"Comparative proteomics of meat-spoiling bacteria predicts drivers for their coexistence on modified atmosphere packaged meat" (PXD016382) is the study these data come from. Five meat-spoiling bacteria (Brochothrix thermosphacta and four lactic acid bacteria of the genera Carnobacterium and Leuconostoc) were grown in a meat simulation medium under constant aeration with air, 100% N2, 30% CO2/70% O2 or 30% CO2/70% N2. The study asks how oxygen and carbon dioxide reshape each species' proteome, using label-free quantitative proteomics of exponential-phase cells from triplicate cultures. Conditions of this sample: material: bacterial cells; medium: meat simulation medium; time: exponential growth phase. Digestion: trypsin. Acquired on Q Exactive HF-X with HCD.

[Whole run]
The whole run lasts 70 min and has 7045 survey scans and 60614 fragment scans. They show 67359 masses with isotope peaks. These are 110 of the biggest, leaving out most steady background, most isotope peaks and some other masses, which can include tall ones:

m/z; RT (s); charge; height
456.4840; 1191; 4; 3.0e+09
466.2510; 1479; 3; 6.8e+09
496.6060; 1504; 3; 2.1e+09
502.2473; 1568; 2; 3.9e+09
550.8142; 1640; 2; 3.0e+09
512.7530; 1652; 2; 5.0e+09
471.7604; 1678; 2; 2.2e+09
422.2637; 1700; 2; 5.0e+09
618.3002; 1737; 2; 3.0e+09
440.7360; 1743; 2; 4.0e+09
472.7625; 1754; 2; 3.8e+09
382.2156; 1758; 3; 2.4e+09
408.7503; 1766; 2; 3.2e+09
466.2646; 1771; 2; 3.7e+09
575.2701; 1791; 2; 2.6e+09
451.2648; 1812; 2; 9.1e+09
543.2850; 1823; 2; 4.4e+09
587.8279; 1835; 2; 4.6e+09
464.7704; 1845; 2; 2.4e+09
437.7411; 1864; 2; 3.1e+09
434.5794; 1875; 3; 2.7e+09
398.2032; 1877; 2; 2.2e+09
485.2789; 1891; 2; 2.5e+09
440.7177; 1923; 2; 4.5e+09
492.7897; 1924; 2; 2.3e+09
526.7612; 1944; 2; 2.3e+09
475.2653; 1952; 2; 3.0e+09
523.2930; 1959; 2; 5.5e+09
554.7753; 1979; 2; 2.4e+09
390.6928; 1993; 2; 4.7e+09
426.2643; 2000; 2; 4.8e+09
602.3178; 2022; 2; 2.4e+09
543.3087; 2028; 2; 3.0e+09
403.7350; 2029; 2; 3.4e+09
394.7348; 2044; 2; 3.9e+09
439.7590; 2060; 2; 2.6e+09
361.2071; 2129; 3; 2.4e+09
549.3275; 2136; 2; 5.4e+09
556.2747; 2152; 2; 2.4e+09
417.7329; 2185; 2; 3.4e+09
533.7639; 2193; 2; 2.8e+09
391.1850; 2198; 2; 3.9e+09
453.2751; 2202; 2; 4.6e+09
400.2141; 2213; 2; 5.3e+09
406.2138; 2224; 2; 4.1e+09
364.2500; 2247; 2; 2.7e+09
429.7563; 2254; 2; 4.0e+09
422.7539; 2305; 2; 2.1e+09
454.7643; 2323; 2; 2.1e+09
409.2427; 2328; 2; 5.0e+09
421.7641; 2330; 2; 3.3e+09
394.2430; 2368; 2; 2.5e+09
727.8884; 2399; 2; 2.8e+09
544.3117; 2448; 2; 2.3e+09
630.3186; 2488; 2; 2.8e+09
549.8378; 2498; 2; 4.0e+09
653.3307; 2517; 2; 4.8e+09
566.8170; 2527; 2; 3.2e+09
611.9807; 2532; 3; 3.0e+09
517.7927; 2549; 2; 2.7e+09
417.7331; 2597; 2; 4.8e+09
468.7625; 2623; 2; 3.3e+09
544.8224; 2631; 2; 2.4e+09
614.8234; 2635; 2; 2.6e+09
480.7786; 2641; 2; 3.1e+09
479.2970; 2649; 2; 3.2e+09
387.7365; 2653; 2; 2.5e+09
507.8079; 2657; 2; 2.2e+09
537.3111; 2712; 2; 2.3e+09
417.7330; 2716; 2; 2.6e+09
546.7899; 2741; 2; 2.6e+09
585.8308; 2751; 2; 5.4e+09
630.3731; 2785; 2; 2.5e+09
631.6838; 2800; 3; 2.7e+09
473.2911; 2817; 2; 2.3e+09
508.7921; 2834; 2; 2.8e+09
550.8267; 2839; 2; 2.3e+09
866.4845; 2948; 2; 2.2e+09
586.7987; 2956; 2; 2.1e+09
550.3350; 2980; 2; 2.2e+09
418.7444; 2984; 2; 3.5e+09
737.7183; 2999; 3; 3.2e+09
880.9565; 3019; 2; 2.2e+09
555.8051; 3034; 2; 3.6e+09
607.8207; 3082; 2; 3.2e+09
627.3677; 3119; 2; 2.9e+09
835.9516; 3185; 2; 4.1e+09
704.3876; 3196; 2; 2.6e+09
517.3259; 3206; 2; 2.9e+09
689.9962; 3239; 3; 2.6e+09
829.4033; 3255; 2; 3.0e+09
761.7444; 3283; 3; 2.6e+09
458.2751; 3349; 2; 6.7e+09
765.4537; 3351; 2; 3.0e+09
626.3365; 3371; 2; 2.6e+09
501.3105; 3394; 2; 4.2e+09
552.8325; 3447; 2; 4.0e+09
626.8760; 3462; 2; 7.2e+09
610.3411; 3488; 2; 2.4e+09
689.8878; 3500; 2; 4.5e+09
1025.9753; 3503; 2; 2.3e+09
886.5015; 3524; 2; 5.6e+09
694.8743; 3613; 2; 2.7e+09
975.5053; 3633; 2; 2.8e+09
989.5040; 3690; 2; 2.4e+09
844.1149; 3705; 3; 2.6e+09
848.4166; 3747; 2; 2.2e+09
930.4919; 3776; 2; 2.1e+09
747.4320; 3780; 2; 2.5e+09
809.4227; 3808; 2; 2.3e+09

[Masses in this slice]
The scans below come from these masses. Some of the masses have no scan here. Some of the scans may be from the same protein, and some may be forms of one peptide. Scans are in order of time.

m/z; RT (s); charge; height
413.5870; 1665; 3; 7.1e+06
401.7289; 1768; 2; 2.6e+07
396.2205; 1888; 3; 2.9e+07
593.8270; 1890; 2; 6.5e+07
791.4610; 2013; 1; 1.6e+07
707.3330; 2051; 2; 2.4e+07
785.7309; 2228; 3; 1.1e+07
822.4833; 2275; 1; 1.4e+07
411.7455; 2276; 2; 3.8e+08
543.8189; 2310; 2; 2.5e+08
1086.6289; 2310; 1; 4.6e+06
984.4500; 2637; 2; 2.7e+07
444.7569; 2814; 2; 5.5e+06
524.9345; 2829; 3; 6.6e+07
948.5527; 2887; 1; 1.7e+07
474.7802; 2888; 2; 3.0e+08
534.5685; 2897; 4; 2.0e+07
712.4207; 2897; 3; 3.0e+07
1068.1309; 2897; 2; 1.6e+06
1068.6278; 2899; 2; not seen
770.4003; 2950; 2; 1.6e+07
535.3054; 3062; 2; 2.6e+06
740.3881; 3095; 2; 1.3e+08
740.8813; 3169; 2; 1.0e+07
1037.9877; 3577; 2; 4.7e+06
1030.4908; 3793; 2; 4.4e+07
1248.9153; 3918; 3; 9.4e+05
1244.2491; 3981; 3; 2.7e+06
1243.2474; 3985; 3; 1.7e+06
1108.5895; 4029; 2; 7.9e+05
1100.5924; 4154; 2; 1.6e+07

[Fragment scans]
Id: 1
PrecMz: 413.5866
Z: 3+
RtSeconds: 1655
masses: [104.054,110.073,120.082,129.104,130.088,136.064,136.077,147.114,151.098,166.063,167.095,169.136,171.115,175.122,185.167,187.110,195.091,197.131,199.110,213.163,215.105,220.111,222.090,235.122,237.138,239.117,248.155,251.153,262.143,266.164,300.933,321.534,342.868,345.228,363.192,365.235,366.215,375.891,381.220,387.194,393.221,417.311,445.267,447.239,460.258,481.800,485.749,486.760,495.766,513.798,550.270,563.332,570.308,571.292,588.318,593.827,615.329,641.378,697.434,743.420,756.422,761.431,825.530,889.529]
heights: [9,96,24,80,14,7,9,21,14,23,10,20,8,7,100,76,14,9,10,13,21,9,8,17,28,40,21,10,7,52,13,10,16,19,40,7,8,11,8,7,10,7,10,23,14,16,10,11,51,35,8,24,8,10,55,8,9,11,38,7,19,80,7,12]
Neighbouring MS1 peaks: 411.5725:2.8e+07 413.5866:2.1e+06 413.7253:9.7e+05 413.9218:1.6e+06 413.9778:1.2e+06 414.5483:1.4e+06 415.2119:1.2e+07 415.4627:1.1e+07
Putative peptide: LVHKPTGIM(+15.99)VK 99%
Source protein: Peptide chain release factor 1 (prfA, A0A9Q3SW75)
Labelled peaks:
imm(M)	104.054
imm(H)	110.073
y1-H2O	129.104
y1-NH3	130.088
y1	147.114
a2	185.167
b2	213.163
y9+++	342.868
internal VHK	365.235
y10+++	375.891
y7++	381.220
y3	393.221
y8++	445.267
y9-CH4SO++	481.800
y9++	513.798
y5	563.332
y7-CH4SO	697.434
y7-H2O	743.420
y7	761.431
y8-CH4SO	825.530
y8	889.529

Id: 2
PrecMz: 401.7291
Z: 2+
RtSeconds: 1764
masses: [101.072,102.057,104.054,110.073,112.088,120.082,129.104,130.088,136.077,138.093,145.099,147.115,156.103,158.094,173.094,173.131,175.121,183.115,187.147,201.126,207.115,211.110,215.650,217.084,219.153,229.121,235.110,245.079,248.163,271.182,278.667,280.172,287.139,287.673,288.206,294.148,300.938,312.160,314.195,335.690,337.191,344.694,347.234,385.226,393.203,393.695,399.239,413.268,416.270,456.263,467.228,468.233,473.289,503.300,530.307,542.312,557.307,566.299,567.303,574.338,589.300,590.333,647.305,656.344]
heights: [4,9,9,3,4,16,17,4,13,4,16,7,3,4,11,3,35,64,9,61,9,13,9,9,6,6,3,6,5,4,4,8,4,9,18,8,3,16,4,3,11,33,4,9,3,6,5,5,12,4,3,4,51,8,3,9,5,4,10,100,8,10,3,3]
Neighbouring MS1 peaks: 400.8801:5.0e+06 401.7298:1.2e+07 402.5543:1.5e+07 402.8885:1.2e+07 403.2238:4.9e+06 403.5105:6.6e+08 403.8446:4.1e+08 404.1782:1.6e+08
Putative peptide: EVTANLR 65%; or other 35%
Source protein: Large ribosomal subunit protein bL9 (rplI, A0A9Q3SVY4), if the peptide is right
Labelled peaks:
a1	102.057
imm(R-NH3)	112.088
internal TA-CO	145.099
y1-NH3	158.094
internal TA	173.094
y1	175.121
a2	201.126
b2-H2O	211.110
b2	229.121
y2-NH3	271.182
y5-H2O++	278.667
internal TAN	287.139
y5++	287.673
y2	288.206
b3-H2O	312.160
y3-NH3	385.226
y4-NH3	456.263
y4	473.289
y5-NH3	557.307
y5	574.338

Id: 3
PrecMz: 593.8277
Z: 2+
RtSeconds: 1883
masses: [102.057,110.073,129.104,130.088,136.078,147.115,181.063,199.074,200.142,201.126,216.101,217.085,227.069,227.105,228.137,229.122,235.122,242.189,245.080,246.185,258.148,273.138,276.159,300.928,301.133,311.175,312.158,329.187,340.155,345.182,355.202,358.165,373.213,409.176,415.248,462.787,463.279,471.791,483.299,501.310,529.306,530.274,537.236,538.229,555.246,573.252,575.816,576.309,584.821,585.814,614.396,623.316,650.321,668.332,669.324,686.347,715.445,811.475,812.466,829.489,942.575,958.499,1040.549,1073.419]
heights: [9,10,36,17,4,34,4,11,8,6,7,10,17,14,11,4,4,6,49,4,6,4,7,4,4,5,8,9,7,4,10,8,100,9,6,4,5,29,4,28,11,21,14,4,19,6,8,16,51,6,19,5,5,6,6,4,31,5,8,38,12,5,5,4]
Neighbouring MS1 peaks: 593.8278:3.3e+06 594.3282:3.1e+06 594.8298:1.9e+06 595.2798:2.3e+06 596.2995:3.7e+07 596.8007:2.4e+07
Putative peptide: EDLNTLKPEK 99%
Source protein: Peptide chain release factor 1 (prfA, A0A9Q3SW75)
Labelled peaks:
a1	102.057
y1-H2O	129.104
y1-NH3	130.088
y1	147.115
internal LN-CO	200.142
internal DL-CO	201.126
internal NT	216.101
a2	217.085
b2-H2O	227.069
internal PE	227.105
internal LN	228.137
internal DL	229.122
internal LK	242.189
b2	245.080
y2-H2O	258.148
y2	276.159
internal LNT-H2O	311.175
internal LNT	329.187
b3-H2O	340.155
y3-H2O	355.202
b3	358.165
y3	373.213
y7++	415.248
y8-H2O++	462.787
y8-NH3++	463.279
y8++	471.791
y4-H2O	483.299
y4	501.310
y9++	529.306
b5-H2O	555.246
precursor-H2O++	584.821
y5	614.396
b6-H2O	668.332
b6-NH3	669.324
b6	686.347
y6	715.445
y7-H2O	811.475
y7-NH3	812.466
y7	829.489
y8	942.575

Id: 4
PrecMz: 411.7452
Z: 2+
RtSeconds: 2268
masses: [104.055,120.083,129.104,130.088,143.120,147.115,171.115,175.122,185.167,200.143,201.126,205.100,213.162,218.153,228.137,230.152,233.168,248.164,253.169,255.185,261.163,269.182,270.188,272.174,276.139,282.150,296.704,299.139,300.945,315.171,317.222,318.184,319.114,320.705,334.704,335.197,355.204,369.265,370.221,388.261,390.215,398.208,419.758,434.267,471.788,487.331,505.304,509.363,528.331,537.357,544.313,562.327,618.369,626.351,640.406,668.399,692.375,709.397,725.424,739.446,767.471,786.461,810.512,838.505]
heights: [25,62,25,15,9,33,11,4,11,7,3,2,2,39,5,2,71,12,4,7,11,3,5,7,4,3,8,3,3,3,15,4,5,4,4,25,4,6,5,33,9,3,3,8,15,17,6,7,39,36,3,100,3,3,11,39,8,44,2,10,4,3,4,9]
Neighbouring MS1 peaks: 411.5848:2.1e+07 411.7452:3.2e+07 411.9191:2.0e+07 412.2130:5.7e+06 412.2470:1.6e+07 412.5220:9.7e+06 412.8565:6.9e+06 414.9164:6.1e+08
Putative peptide: LFGAVSTK 99%
Source protein: Large ribosomal subunit protein bL9 (rplI, A0A9Q3SVY4)
Labelled peaks:
imm(F)	120.083
y1-H2O	129.104
y1-NH3	130.088
internal AV-CO	143.120
y1	147.115
internal AV	171.115
internal FG	205.100
internal GAV	228.137
y2-H2O	230.152
a2	233.168
y2	248.164
b2	261.163
internal FGA	276.139
internal GAVS	315.171
b3	318.184
y3	335.197
y7++	355.204
y4	434.267
y5	505.304
y6-H2O	544.313
y6	562.327
y7-NH3	692.375
y7	709.397

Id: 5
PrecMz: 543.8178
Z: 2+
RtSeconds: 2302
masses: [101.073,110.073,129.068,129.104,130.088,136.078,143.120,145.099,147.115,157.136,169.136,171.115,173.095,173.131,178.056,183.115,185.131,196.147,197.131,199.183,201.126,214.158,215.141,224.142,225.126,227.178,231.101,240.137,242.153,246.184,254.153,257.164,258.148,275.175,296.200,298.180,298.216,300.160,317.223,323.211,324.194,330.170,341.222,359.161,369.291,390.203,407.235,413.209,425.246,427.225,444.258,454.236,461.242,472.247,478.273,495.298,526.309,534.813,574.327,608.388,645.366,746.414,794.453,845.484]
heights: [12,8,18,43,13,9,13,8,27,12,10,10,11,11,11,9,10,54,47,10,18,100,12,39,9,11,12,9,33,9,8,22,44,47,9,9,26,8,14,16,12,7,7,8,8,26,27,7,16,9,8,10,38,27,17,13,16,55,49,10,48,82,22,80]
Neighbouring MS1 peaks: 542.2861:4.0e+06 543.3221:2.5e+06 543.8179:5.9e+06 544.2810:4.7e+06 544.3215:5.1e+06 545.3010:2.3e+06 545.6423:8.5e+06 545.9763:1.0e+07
Putative peptide: QIVTALADQK 99%
Source protein: Large ribosomal subunit protein bL9 (rplI, A0A9Q3SVY4)
Labelled peaks:
a1	101.073
y1-H2O	129.104
y1-NH3	130.088
internal TA-CO	145.099
y1	147.115
internal AL-CO	157.136
internal TA	173.095
internal VT-CO	173.131
internal VT-H2O	183.115
internal AL	185.131
internal VT	201.126
a2	214.158
b2-H2O	224.142
b2-NH3	225.126
b2	242.153
y2-H2O	257.164
y2-NH3	258.148
y2	275.175
internal LAD	300.160
b3-H2O	323.211
b3-NH3	324.194
b3	341.222
y3	390.203
b4-NH3	425.246
y4	461.242
b5-H2O	495.298
precursor-H2O++	534.813
y5	574.327
b6-H2O	608.388
y6	645.366
y7	746.414
b8-H2O	794.453
y8	845.484

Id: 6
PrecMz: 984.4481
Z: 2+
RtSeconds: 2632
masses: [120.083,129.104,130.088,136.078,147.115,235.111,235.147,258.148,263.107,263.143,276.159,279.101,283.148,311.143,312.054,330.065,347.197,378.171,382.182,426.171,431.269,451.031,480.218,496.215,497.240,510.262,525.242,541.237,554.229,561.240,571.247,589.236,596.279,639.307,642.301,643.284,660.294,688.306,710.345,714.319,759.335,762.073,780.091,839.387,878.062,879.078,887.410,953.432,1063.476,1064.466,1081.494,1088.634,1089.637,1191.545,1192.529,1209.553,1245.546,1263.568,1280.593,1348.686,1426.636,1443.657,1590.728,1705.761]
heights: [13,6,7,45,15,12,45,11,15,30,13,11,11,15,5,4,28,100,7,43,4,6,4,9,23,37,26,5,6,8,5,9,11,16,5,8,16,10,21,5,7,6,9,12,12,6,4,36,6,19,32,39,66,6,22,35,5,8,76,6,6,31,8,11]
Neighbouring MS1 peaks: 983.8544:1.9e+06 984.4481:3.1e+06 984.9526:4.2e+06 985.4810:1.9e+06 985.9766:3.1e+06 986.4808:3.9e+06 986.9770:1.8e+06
Putative peptide: VYDFYAQQNEAEYAEK 99%
Source protein: Peptide chain release factor 1 (prfA, A0A9Q3SW75)
Labelled peaks:
imm(F)	120.083
y1-H2O	129.104
y1-NH3	130.088
imm(Y)	136.078
y1	147.115
internal YA	235.111
a2	235.147
y2-H2O	258.148
internal DF	263.107
b2	263.143
y2	276.159
internal YD	279.101
internal FY-CO	283.148
internal FY	311.143
y3	347.197
b3	378.171
internal FYA	382.182
internal YDF	426.171
y4	510.262
b4	525.242
internal YDFY	589.236
y10-H2O++	596.279
y5	639.307
b5	688.306
y6	710.345
y7	839.387
b7	887.410
y8	953.432
y9-H2O	1063.476
y9-NH3	1064.466
y9	1081.494
y10-H2O	1191.545
y10-NH3	1192.529
y10	1209.553
y11-NH3	1263.568
y11	1280.593
y12-NH3	1426.636
y12	1443.657
y13	1590.728
y14	1705.761

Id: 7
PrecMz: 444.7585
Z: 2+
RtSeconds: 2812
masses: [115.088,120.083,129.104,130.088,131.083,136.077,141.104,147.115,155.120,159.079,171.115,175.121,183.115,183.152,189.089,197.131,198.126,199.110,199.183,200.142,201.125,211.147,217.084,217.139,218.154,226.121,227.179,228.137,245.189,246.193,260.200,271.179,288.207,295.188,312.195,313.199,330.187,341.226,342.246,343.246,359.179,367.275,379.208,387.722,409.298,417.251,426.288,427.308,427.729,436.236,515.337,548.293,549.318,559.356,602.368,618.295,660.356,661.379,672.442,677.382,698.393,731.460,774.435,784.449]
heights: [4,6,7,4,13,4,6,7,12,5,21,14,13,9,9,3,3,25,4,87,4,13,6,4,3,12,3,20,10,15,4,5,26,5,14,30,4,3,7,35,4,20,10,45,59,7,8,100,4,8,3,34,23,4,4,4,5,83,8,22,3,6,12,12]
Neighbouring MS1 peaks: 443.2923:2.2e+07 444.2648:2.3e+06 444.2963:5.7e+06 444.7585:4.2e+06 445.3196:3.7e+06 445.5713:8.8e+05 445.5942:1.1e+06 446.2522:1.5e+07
Putative peptide: NIIMEIR 95%
Source protein: Peptide chain release factor 1 (prfA, A0A9Q3SW75)
Labelled peaks:
y1	175.121
a2	200.142
b2	228.137
y2-NH3	271.179
y2	288.207
b3	341.226
y3	417.251
y4	548.293
y5	661.379

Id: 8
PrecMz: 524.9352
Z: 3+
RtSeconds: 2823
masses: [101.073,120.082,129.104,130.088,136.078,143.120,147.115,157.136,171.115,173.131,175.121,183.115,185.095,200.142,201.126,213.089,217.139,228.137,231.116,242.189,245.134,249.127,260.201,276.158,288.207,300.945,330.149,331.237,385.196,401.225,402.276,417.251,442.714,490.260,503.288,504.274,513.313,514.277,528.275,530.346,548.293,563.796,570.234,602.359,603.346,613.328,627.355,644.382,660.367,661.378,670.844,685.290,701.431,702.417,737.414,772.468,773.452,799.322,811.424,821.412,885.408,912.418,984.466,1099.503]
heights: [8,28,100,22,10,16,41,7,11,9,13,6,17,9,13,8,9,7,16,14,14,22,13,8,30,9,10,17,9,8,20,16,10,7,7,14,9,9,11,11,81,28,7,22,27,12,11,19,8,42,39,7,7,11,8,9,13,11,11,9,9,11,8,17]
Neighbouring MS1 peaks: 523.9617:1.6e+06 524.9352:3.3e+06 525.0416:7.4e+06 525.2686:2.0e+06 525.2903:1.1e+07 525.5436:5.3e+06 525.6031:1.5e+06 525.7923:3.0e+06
Compared with scan 7, this peptide measures about 684.28 Da heavier. Shared peaks include that scan's y1, y2, y3, y4 and y5. Shifted by that mass: that scan's b2 to 912.418 (b8 here).
Putative peptide: DPNDDKNIIMEIR 99%
Source protein: Peptide chain release factor 1 (prfA, A0A9Q3SW75)
Labelled peaks:
y1	175.121
a2	185.095
b2	213.089
y2	288.207
y3	417.251
y4	548.293
y5	661.378
b6	685.290
b8	912.418
Probably mixed in: LKDYGPHPFAVDLNQAAIK/4 at m/z 525.04, with y1 147.115, b2 242.189, y2 260.201, y3 331.237, y4 402.276, y6 644.382, b7 811.424

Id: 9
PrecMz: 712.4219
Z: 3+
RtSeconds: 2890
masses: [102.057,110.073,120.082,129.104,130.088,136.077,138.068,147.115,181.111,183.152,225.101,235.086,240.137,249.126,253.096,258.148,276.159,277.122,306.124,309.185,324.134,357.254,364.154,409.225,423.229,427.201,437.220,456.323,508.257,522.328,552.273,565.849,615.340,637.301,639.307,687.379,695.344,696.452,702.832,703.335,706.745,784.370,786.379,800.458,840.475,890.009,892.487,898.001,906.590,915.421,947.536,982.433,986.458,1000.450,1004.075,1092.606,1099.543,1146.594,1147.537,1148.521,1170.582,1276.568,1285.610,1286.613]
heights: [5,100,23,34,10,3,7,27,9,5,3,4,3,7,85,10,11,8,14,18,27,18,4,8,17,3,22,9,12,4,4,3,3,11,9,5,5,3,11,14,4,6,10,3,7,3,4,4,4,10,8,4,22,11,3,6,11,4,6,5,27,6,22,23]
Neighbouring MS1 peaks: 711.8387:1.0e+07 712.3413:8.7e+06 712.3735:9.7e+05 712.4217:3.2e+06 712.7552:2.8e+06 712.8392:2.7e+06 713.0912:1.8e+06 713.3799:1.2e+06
Putative peptide: KLVLNQPIHSLGYTDVPLK 99%
Source protein: Large ribosomal subunit protein bL9 (rplI, A0A9Q3SVY4)
Labelled peaks:
imm(H)	110.073
y1-H2O	129.104
y1-NH3	130.088
imm(Y)	136.077
y1	147.115
internal SLG-H2O	240.137
internal SLG	258.148
y3	357.254
y4	456.323
b9++	522.328
b10++	565.849
y11++	615.340
b6	696.452
precursor-NH3+++	706.745
b15++	840.475
b16++	890.009
y8	892.487
y16++	898.001
b8	906.590
y17++	947.536
y18++	1004.075
y10	1092.606
Probably mixed in: HDALAEFSEFEK/2 at m/z 711.84, with b2 253.096, y2 276.159, b3 324.134, y3 423.229, b4 437.220, b5 508.257, y4 552.273, b6 637.301, y5 639.307, b7 784.370, y6 786.379, y7 915.421, y8 986.458, b9 1000.450, y9 1099.543, y10 1170.582, b11 1276.568, y11 1285.610

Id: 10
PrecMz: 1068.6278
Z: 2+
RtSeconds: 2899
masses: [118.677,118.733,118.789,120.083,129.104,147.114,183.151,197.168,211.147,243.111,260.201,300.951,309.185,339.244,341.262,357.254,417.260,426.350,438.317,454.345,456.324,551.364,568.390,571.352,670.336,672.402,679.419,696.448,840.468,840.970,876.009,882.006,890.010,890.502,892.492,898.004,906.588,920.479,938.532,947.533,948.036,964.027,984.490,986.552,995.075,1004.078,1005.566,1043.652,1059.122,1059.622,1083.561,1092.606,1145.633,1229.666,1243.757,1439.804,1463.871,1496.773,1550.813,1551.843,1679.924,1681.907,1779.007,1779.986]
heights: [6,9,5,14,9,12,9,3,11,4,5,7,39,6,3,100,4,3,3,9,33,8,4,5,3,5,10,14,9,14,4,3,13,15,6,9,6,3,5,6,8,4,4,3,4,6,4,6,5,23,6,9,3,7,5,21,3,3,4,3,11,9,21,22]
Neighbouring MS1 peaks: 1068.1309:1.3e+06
Putative peptide: KLVLNQPIHSLGYTDVPLK via the M+1 peak 99%
Source protein: Large ribosomal subunit protein bL9 (rplI, A0A9Q3SVY4)
Labelled peaks:
y1-H2O	129.104
y1	147.114
internal PI-CO	183.151
internal PI	211.147
internal NQ	243.111
y2	260.201
y3-H2O	339.244
b3	341.262
y3	357.254
a4	426.350
b4	454.345
y4	456.324
b5-NH3	551.364
b5	568.390
y5	571.352
y6	672.402
b6-NH3	679.419
b6	696.448
b15++	840.468
b15++ isotope	840.970
b16++	890.010
y8	892.492
y16++	898.004
b8	906.588
b17++	938.532
y17++	947.533
y17++ isotope	948.036
b18-NH3++	986.552
b18++	995.075
y18++	1004.078
y9	1005.566
b9	1043.652
precursor-H2O++	1059.122
precursor-NH3++	1059.622
y10	1092.606
y11	1229.666
b11	1243.757
y13	1439.804
b13	1463.871
b15	1679.924
y15	1681.907
b16	1779.007

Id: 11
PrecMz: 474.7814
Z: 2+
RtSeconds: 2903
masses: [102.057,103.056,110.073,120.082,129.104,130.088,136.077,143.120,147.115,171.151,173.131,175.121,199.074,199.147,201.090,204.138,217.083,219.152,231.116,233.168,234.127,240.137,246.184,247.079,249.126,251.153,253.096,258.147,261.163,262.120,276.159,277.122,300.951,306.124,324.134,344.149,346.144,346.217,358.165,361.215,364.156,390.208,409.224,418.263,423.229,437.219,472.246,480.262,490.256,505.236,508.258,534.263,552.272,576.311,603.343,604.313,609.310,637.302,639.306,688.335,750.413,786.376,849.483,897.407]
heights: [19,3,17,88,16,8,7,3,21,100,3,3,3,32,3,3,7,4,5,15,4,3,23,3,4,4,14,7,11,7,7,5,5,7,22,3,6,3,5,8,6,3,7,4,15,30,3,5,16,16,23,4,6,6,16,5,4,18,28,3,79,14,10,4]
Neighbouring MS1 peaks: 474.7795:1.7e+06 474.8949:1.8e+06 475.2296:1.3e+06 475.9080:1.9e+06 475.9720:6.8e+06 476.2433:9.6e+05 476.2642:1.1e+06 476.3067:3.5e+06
Putative peptide: VVFLEDVK 99%
Source protein: Large ribosomal subunit protein bL9 (rplI, A0A9Q3SVY4)
Labelled peaks:
imm(E)	102.057
imm(F)	120.082
y1-H2O	129.104
y1-NH3	130.088
y1	147.115
a2	171.151
b2	199.147
internal FL-CO	233.168
y2	246.184
internal FL	261.163
internal EDV	344.149
b3	346.217
internal LED	358.165
y3	361.215
internal FLE	390.208
y4-H2O	472.246
y4	490.256
internal FLED	505.236
y5	603.343
y6	750.413
y7	849.483
Probably mixed in: HDALAEFSEFEK/3 at m/z 474.90, with b2 253.096, y2 276.159, b3 324.134, y3 423.229, b4 437.219, b5 508.258, y4 552.272, b6 637.302, y5 639.306, y6 786.376

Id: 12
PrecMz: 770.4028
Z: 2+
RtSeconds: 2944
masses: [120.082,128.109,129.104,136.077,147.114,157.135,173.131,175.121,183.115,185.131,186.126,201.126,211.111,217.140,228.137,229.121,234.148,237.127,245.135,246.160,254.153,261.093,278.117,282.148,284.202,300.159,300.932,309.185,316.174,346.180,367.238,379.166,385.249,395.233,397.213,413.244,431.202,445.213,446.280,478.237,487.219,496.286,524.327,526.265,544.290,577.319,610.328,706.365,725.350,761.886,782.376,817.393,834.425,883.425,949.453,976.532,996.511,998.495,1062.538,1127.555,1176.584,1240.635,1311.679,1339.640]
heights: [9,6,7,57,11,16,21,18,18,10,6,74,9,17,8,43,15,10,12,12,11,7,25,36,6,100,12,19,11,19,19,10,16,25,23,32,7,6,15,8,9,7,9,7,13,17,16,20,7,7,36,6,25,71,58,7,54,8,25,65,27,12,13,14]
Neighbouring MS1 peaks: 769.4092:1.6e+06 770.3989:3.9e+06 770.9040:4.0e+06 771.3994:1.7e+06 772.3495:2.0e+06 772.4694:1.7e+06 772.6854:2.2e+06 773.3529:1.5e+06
Putative peptide: EVAIMITGDNVYSK 99%
Source protein: Peptide chain release factor 1 (prfA, A0A9Q3SW75)
Labelled peaks:
y1-H2O	129.104
imm(Y)	136.077
y1	147.114
internal AI-CO	157.135
internal AI	185.131
a2	201.126
b2-H2O	211.111
internal IM-CO	217.140
b2	229.121
y2	234.148
internal IM	245.135
b3-H2O	282.148
internal VAI	284.202
b3	300.159
internal AIM	316.174
a4	385.249
b4-H2O	395.233
y3	397.213
b4	413.244
y4	496.286
b5	544.290
y5	610.328
y6	725.350
precursor-NH3++	761.886
y7	782.376
y8	883.425
y9	996.511
y10	1127.555
y11	1240.635
y12	1311.679

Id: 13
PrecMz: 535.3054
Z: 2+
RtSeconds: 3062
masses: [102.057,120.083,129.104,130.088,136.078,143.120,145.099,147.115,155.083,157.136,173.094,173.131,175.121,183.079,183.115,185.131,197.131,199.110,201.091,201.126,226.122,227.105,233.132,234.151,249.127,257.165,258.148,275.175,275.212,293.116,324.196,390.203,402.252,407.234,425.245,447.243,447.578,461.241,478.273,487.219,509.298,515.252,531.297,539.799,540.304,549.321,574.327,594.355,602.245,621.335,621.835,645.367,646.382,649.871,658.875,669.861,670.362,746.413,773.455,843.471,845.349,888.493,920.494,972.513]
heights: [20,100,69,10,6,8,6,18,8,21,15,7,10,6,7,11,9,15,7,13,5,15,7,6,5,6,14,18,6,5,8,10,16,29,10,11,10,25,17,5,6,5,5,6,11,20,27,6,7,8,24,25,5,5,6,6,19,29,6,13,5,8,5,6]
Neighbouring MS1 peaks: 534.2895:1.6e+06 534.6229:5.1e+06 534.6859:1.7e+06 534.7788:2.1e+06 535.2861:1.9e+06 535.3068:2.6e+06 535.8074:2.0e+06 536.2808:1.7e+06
Relative to scan 5, the neutral mass is about 17.02 Da lighter. The peaks in common include that scan's y1, y2, y3, y4, y5, y6 and y7. Moved by the same mass: scan 5's b3 to 324.196.
Putative peptide: (-17.03)-QIVTALADQK 99%
Source protein: Large ribosomal subunit protein bL9 (rplI, A0A9Q3SVY4)
Labelled peaks:
y1-H2O	129.104
y1-NH3	130.088
y1	147.115
a2	197.131
y2-H2O	257.165
y2-NH3	258.148
y2	275.175
b3	324.196
y3	390.203
b4-H2O	407.234
b4	425.245
y4	461.241
b5-H2O	478.273
y5	574.327
y6	645.367
y7	746.413

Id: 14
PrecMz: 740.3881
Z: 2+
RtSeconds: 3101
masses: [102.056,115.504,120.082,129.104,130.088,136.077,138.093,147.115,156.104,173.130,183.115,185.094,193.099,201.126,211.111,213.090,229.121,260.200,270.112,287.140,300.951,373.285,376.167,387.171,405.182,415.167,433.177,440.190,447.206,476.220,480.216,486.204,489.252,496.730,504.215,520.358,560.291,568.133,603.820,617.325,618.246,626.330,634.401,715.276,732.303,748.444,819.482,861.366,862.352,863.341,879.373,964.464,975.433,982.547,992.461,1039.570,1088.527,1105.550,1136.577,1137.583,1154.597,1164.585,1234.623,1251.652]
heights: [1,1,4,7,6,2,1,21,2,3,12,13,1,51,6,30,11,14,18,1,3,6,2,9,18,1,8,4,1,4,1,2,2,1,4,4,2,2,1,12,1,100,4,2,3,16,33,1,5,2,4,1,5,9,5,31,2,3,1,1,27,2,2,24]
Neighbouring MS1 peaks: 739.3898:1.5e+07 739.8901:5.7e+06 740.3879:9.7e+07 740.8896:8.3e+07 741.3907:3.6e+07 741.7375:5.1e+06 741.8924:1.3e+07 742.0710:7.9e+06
Putative peptide: EVPDGYANNFLIK 99%
Source protein: Large ribosomal subunit protein bL9 (rplI, A0A9Q3SVY4)
Labelled peaks:
a1	102.056
imm(F)	120.082
y1-H2O	129.104
y1-NH3	130.088
imm(Y)	136.077
y1	147.115
internal PD-CO	185.094
a2	201.126
b2-H2O	211.111
internal PD	213.090
b2	229.121
y2	260.200
internal PDG	270.112
y3	373.285
internal NNF	376.167
internal PDGY	433.177
internal ANNF	447.206
b5-H2O	480.216
internal NNFL	489.252
internal PDGYA	504.215
y4	520.358
y11-H2O++	617.325
y11++	626.330
y5	634.401
y6	748.444
y7	819.482
y8	982.547
y9	1039.570
y10-H2O	1136.577
y10-H2O isotope	1137.583
y10	1154.597
y11-NH3	1234.623
y11	1251.652

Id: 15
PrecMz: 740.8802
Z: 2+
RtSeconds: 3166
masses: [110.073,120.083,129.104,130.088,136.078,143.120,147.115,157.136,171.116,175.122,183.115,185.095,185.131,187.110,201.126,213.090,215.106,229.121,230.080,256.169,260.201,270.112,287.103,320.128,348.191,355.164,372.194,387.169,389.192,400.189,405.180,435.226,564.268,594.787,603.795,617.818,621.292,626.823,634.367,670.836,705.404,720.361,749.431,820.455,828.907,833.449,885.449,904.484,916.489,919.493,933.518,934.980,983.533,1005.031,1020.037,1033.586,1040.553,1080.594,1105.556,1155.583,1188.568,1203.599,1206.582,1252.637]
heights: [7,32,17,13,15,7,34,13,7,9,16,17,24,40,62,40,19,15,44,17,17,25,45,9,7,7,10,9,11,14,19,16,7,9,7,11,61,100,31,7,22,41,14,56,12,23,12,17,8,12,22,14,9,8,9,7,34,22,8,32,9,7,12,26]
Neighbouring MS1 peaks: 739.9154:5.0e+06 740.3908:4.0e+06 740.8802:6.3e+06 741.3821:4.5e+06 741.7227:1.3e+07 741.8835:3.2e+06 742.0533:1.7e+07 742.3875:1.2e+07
Putative peptide: EVPDGYAN(+0.98)NFLIK 50%; or EVPDGYANN(+0.98)FLIK 45%
The doubt is over which residue is modified.
Source protein: Large ribosomal subunit protein bL9 (rplI, A0A9Q3SVY4)
Labelled peaks for the leading candidate:
imm(F)	120.083
y1-H2O	129.104
y1-NH3	130.088
imm(Y)	136.078
y1	147.115
a2	201.126
b2	229.121
y2	260.201
internal PDG	270.112
y11-H2O++	617.818
y11++	626.823
y6	749.431
y8	983.533
y9	1040.553
y10	1155.583
y11	1252.637

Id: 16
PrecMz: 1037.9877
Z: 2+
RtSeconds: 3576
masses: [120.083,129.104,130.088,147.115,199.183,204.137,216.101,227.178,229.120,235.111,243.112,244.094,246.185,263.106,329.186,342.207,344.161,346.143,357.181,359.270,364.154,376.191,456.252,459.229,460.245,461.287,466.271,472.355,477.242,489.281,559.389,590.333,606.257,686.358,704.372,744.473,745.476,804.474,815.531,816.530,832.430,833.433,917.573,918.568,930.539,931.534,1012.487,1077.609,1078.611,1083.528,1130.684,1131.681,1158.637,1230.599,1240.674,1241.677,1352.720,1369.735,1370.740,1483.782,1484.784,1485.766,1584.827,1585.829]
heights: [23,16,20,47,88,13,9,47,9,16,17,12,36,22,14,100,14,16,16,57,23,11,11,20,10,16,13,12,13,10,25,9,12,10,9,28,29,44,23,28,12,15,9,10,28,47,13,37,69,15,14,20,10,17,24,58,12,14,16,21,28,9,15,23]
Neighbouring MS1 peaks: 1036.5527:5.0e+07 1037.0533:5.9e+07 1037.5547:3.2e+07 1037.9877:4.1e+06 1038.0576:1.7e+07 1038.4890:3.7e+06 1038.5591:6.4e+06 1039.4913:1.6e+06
Putative peptide: GAAGGDESSLFAADLLDM(+15.99)YR 60%; or other 40%
Source protein: Peptide chain release factor 1 (prfA, A0A9Q3SW75), if the peptide is right
Labelled peaks:
imm(F)	120.083
y8	1012.487
y9	1083.528
y10	1230.599

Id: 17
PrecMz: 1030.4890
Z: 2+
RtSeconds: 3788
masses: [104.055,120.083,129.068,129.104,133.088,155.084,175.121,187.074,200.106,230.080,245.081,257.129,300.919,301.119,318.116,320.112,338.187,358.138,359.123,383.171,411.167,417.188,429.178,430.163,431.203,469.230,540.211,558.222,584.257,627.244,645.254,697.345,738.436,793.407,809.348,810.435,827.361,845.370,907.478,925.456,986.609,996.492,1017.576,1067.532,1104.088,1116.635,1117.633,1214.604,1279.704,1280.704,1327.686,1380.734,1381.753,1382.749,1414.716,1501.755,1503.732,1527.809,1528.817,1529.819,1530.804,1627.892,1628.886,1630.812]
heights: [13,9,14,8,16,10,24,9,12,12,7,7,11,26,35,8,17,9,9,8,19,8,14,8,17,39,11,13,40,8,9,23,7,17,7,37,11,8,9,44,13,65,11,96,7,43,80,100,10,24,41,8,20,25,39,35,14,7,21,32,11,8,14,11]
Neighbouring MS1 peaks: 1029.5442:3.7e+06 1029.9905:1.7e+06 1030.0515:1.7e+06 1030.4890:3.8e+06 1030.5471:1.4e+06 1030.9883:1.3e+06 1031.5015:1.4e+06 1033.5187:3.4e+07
Putative peptide: GAAGGDESSLFAADLLDMYR via the M+1 peak 99%
Source protein: Peptide chain release factor 1 (prfA, A0A9Q3SW75)
Labelled peaks:
imm(M)	104.055
imm(F)	120.083
b2	129.068
y1	175.121
internal AD	187.074
b3	200.106
internal GGD	230.080
internal DE	245.081
b4	257.129
internal AGGD	301.119
y2	338.187
internal GGDE	359.123
b6-H2O	411.167
b6	429.178
y3	469.230
b7-H2O	540.211
b7	558.222
y4	584.257
b8-H2O	627.244
b8	645.254
y5	697.345
y6-NH3	793.407
y6	810.435
b10-H2O	827.361
b10	845.370
y7	925.456
y8	996.492
y9	1067.532
y10	1214.604
y11	1327.686
y12	1414.716
y13	1501.755
y14	1630.812

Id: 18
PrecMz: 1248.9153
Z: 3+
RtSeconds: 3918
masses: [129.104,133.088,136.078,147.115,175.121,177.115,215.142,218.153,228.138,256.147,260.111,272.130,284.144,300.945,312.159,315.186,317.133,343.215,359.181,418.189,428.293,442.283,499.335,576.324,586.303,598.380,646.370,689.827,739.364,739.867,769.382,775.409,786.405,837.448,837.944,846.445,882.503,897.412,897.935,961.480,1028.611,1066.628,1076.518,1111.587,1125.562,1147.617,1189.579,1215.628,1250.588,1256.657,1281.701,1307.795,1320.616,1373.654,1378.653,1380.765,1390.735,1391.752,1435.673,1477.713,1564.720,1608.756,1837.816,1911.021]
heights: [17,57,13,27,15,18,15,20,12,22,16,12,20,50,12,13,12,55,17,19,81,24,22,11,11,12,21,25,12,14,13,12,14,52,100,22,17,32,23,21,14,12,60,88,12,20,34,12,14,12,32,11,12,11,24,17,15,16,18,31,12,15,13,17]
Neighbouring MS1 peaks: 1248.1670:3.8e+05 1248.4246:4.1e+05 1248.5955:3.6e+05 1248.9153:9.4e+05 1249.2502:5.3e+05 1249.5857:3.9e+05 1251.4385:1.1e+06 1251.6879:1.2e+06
Putative peptide: ETVEVYTHYQQVMQGISDAEDMLDDAEM(+15.99)APLAK via the M+1 peak 98%
Source protein: Peptide chain release factor 1 (prfA, A0A9Q3SW75)
Labelled peaks:
y1-H2O	129.104
imm(Y)	136.078
y1	147.115
y2	218.153
b3-H2O	312.159
internal MQG	317.133
internal QVM	359.181
y4	428.293
y5	499.335
y11-H2O++	586.303
y6	646.370
b11++	689.827
b12++	739.364
b12++ isotope	739.867
y7	775.409
y8	846.445
b15++	897.412
y9	961.480
y10	1076.518
y11	1189.579
b10	1250.588
y12	1320.616
b11	1378.653
y13	1435.673
b12	1477.713
y14	1564.720
b13	1608.756
y17	1837.816

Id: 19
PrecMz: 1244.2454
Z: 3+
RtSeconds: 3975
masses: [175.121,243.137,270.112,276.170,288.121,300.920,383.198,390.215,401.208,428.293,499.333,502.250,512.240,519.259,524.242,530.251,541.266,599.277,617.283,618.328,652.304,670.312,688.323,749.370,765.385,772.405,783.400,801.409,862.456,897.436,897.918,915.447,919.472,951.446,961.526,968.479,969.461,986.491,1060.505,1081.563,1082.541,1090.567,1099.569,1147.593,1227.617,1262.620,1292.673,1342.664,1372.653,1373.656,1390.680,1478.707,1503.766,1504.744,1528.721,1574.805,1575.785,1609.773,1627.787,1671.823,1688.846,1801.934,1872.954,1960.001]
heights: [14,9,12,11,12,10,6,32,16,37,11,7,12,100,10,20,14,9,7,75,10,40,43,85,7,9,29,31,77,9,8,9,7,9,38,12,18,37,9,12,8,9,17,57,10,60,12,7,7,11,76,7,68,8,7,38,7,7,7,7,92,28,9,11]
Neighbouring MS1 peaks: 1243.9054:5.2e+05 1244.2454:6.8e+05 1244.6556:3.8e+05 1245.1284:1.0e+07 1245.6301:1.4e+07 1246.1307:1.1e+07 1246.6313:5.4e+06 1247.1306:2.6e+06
Putative peptide: ETVEVYTHYQQ(+0.98)VMQGISDAEDMLDDAEMAPLAK via the M+2 peak 20%; or ETVEVYTHYQ(+0.98)QVMQGISDAEDMLDDAEMAPLAK via the M+2 peak 15%; or ETVEVYTHYQQVMQ(+0.98)GISDAEDMLDDAEMAPLAK via the M+2 peak 10%; or ETVEVYTHYQQVMQGISDAEDMLDDAEMAPLAK via the M+3 peak 10%; or other 45%
The extra dalton could be deamidation or an isotope peak.
Source protein: Peptide chain release factor 1 (prfA, A0A9Q3SW75), if the peptide is right
Labelled peaks for the leading candidate:
y4	428.293
y5	499.333
b10-NH3++	617.283
b15++	897.918
y10	1060.505
b12	1478.707

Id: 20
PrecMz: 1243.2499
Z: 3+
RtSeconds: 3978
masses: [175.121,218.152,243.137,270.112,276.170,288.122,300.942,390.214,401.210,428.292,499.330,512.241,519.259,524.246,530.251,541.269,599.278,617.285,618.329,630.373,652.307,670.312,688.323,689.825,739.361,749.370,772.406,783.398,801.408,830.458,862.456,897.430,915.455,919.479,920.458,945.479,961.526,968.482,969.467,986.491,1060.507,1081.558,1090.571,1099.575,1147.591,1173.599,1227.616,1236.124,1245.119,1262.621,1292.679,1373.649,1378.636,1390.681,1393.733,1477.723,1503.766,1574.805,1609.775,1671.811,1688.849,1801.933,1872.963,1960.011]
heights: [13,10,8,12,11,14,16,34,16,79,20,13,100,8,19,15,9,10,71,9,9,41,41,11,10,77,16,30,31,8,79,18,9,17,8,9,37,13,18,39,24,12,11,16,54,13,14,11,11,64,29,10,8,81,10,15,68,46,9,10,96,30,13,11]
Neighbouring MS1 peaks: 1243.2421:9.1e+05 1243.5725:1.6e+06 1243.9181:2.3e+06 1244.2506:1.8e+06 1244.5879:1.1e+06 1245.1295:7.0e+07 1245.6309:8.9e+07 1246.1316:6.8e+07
Putative peptide: ETVEVYTHYQQVMQGISDAEDMLDDAEMAPLAK 90%
Source protein: Peptide chain release factor 1 (prfA, A0A9Q3SW75)
Labelled peaks:
y2	218.152
y4	428.292
y5	499.330
b10-NH3++	617.285
y6	630.373
b11++	689.825
b12++	739.361
y8	830.458
b15++	897.430
y9	945.479
y10	1060.507
y11	1173.599
b11	1378.636
b12	1477.723

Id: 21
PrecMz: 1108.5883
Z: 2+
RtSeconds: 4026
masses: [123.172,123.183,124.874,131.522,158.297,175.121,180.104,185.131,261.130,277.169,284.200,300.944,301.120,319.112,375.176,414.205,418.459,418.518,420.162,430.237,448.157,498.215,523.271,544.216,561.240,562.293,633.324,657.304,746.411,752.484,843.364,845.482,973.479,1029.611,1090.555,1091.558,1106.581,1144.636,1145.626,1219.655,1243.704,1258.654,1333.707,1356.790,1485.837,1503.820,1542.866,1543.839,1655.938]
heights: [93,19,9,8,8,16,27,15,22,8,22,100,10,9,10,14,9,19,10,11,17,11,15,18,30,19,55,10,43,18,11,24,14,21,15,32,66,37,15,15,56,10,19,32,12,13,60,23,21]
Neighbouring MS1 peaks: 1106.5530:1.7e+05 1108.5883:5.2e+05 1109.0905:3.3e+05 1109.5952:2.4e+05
Putative peptide: IM(+15.99)NGELGEIVDALVIADQTAK 99%
Source protein: Peptide chain release factor 1 (prfA, A0A9Q3SW75)
Labelled peaks:
internal AL	185.131
b2	261.130
internal ALV	284.200
internal NGE	301.120
internal M(+15.99)NG	319.112
b3	375.176
internal NGEL	414.205
y4-NH3	430.237
internal M(+15.99)NGE	448.157
b5-NH3	544.216
b5	561.240
y5	562.293
y6	633.324
b6-NH3	657.304
y7	746.411
b8-NH3	843.364
y8	845.482
b9	973.479
y10	1029.611
y11	1144.636
y12	1243.704
y13	1356.790
y14	1485.837
y15	1542.866
y16	1655.938

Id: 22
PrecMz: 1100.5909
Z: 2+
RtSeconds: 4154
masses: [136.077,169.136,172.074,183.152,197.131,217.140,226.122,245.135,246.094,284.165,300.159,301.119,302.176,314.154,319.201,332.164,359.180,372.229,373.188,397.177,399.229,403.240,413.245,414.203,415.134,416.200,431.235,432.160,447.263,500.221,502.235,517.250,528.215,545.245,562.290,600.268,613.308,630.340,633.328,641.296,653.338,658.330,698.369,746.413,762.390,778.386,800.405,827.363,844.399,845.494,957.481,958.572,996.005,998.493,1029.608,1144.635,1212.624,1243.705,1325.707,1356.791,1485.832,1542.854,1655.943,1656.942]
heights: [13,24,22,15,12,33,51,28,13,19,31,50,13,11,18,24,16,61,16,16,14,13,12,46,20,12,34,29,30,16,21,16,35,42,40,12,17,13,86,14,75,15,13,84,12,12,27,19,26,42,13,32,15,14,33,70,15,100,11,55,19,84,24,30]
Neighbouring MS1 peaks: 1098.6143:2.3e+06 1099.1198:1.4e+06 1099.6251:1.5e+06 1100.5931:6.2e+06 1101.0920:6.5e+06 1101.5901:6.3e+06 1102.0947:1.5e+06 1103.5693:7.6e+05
Compared with scan 21, this peptide measures about 15.99 Da lighter. Recurring here: that scan's y7, y10, y11, y12, y13, y14, y15 and y16. Shifted by that mass: that scan's b2 to 245.135, b3 to 359.180, b5 to 545.245, b9 to 957.481.
Putative peptide: IMNGELGEIVDALVIADQTAK 99%
Source protein: Peptide chain release factor 1 (prfA, A0A9Q3SW75)
Labelled peaks:
internal NG	172.074
a2	217.140
b2	245.135
internal MN	246.094
internal GEL	300.159
internal NGE	301.119
y3-NH3	302.176
y3	319.201
b3	359.180
internal GEIV	399.229
internal LGEI	413.245
internal NGEL	414.203
b4	416.200
internal MNGE	432.160
y4	447.263
a5	517.250
b5-NH3	528.215
b5	545.245
y5	562.290
a6	630.340
y6	633.328
b6	658.330
y7	746.413
b8-NH3	827.363
b8	844.399
b9	957.481
y9	958.572
y10	1029.608
y11	1144.635
y12	1243.705
y13	1356.791
y14	1485.832
y15	1542.854
y16	1655.943
y16 isotope	1656.942

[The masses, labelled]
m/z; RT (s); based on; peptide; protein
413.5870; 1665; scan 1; LVHKPTGIM(+15.99)VK; prfA
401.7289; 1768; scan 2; EVTANLR (uncertain); rplI, if the peptide is right
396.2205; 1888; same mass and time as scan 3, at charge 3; EDLNTLKPEK; prfA
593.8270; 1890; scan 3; EDLNTLKPEK; prfA
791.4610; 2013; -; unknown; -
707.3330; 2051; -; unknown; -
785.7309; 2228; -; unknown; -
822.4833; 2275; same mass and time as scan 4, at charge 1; LFGAVSTK; rplI
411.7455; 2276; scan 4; LFGAVSTK; rplI
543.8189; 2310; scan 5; QIVTALADQK; rplI
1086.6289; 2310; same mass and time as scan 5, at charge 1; QIVTALADQK; rplI
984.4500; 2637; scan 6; VYDFYAQQNEAEYAEK; prfA
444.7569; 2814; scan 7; NIIMEIR; prfA
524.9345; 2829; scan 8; DPNDDKNIIMEIR; prfA
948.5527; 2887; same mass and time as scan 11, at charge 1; VVFLEDVK; rplI
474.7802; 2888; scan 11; VVFLEDVK; rplI
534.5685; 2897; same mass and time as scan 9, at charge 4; KLVLNQPIHSLGYTDVPLK; rplI
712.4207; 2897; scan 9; KLVLNQPIHSLGYTDVPLK; rplI
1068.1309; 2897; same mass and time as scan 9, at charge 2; KLVLNQPIHSLGYTDVPLK; rplI
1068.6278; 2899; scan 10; KLVLNQPIHSLGYTDVPLK via the M+1 peak; rplI
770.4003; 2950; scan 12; EVAIMITGDNVYSK; prfA
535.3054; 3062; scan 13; (-17.03)-QIVTALADQK; rplI
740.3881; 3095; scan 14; EVPDGYANNFLIK; rplI
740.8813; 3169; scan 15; EVPDGYAN(+0.98)NFLIK (site uncertain); rplI
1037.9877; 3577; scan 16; GAAGGDESSLFAADLLDM(+15.99)YR (uncertain); prfA, if the peptide is right
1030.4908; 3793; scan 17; GAAGGDESSLFAADLLDMYR via the M+1 peak; prfA
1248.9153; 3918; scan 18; ETVEVYTHYQQVMQGISDAEDMLDDAEM(+15.99)APLAK via the M+1 peak; prfA
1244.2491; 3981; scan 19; ETVEVYTHYQQ(+0.98)VMQGISDAEDMLDDAEMAPLAK via the M+2 peak (only a guess); prfA, if the peptide is right
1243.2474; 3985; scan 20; ETVEVYTHYQQVMQGISDAEDMLDDAEMAPLAK; prfA
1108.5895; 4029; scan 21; IM(+15.99)NGELGEIVDALVIADQTAK; prfA
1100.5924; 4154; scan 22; IMNGELGEIVDALVIADQTAK; prfA

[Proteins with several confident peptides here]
- Scans 1, 3, 6, 7, 8, 12, 17, 18, 20, 21 and 22: 9 peptides of Peptide chain release factor 1 (prfA, A0A9Q3SW75). These scans cover residues 46-88, 103-135, 160-173, 244-254, 276-291 and 330-350 of its 357 residues. Scans 16 and 19 may belong here too.
- Scans 4, 5, 9, 10, 11, 13, 14 and 15: 5 peptides of Large ribosomal subunit protein bL9 (rplI, A0A9Q3SVY4). These scans cover residues 3-10, 20-32, 91-108 and 116-134 of its 150 residues. Scan 2 may belong here too.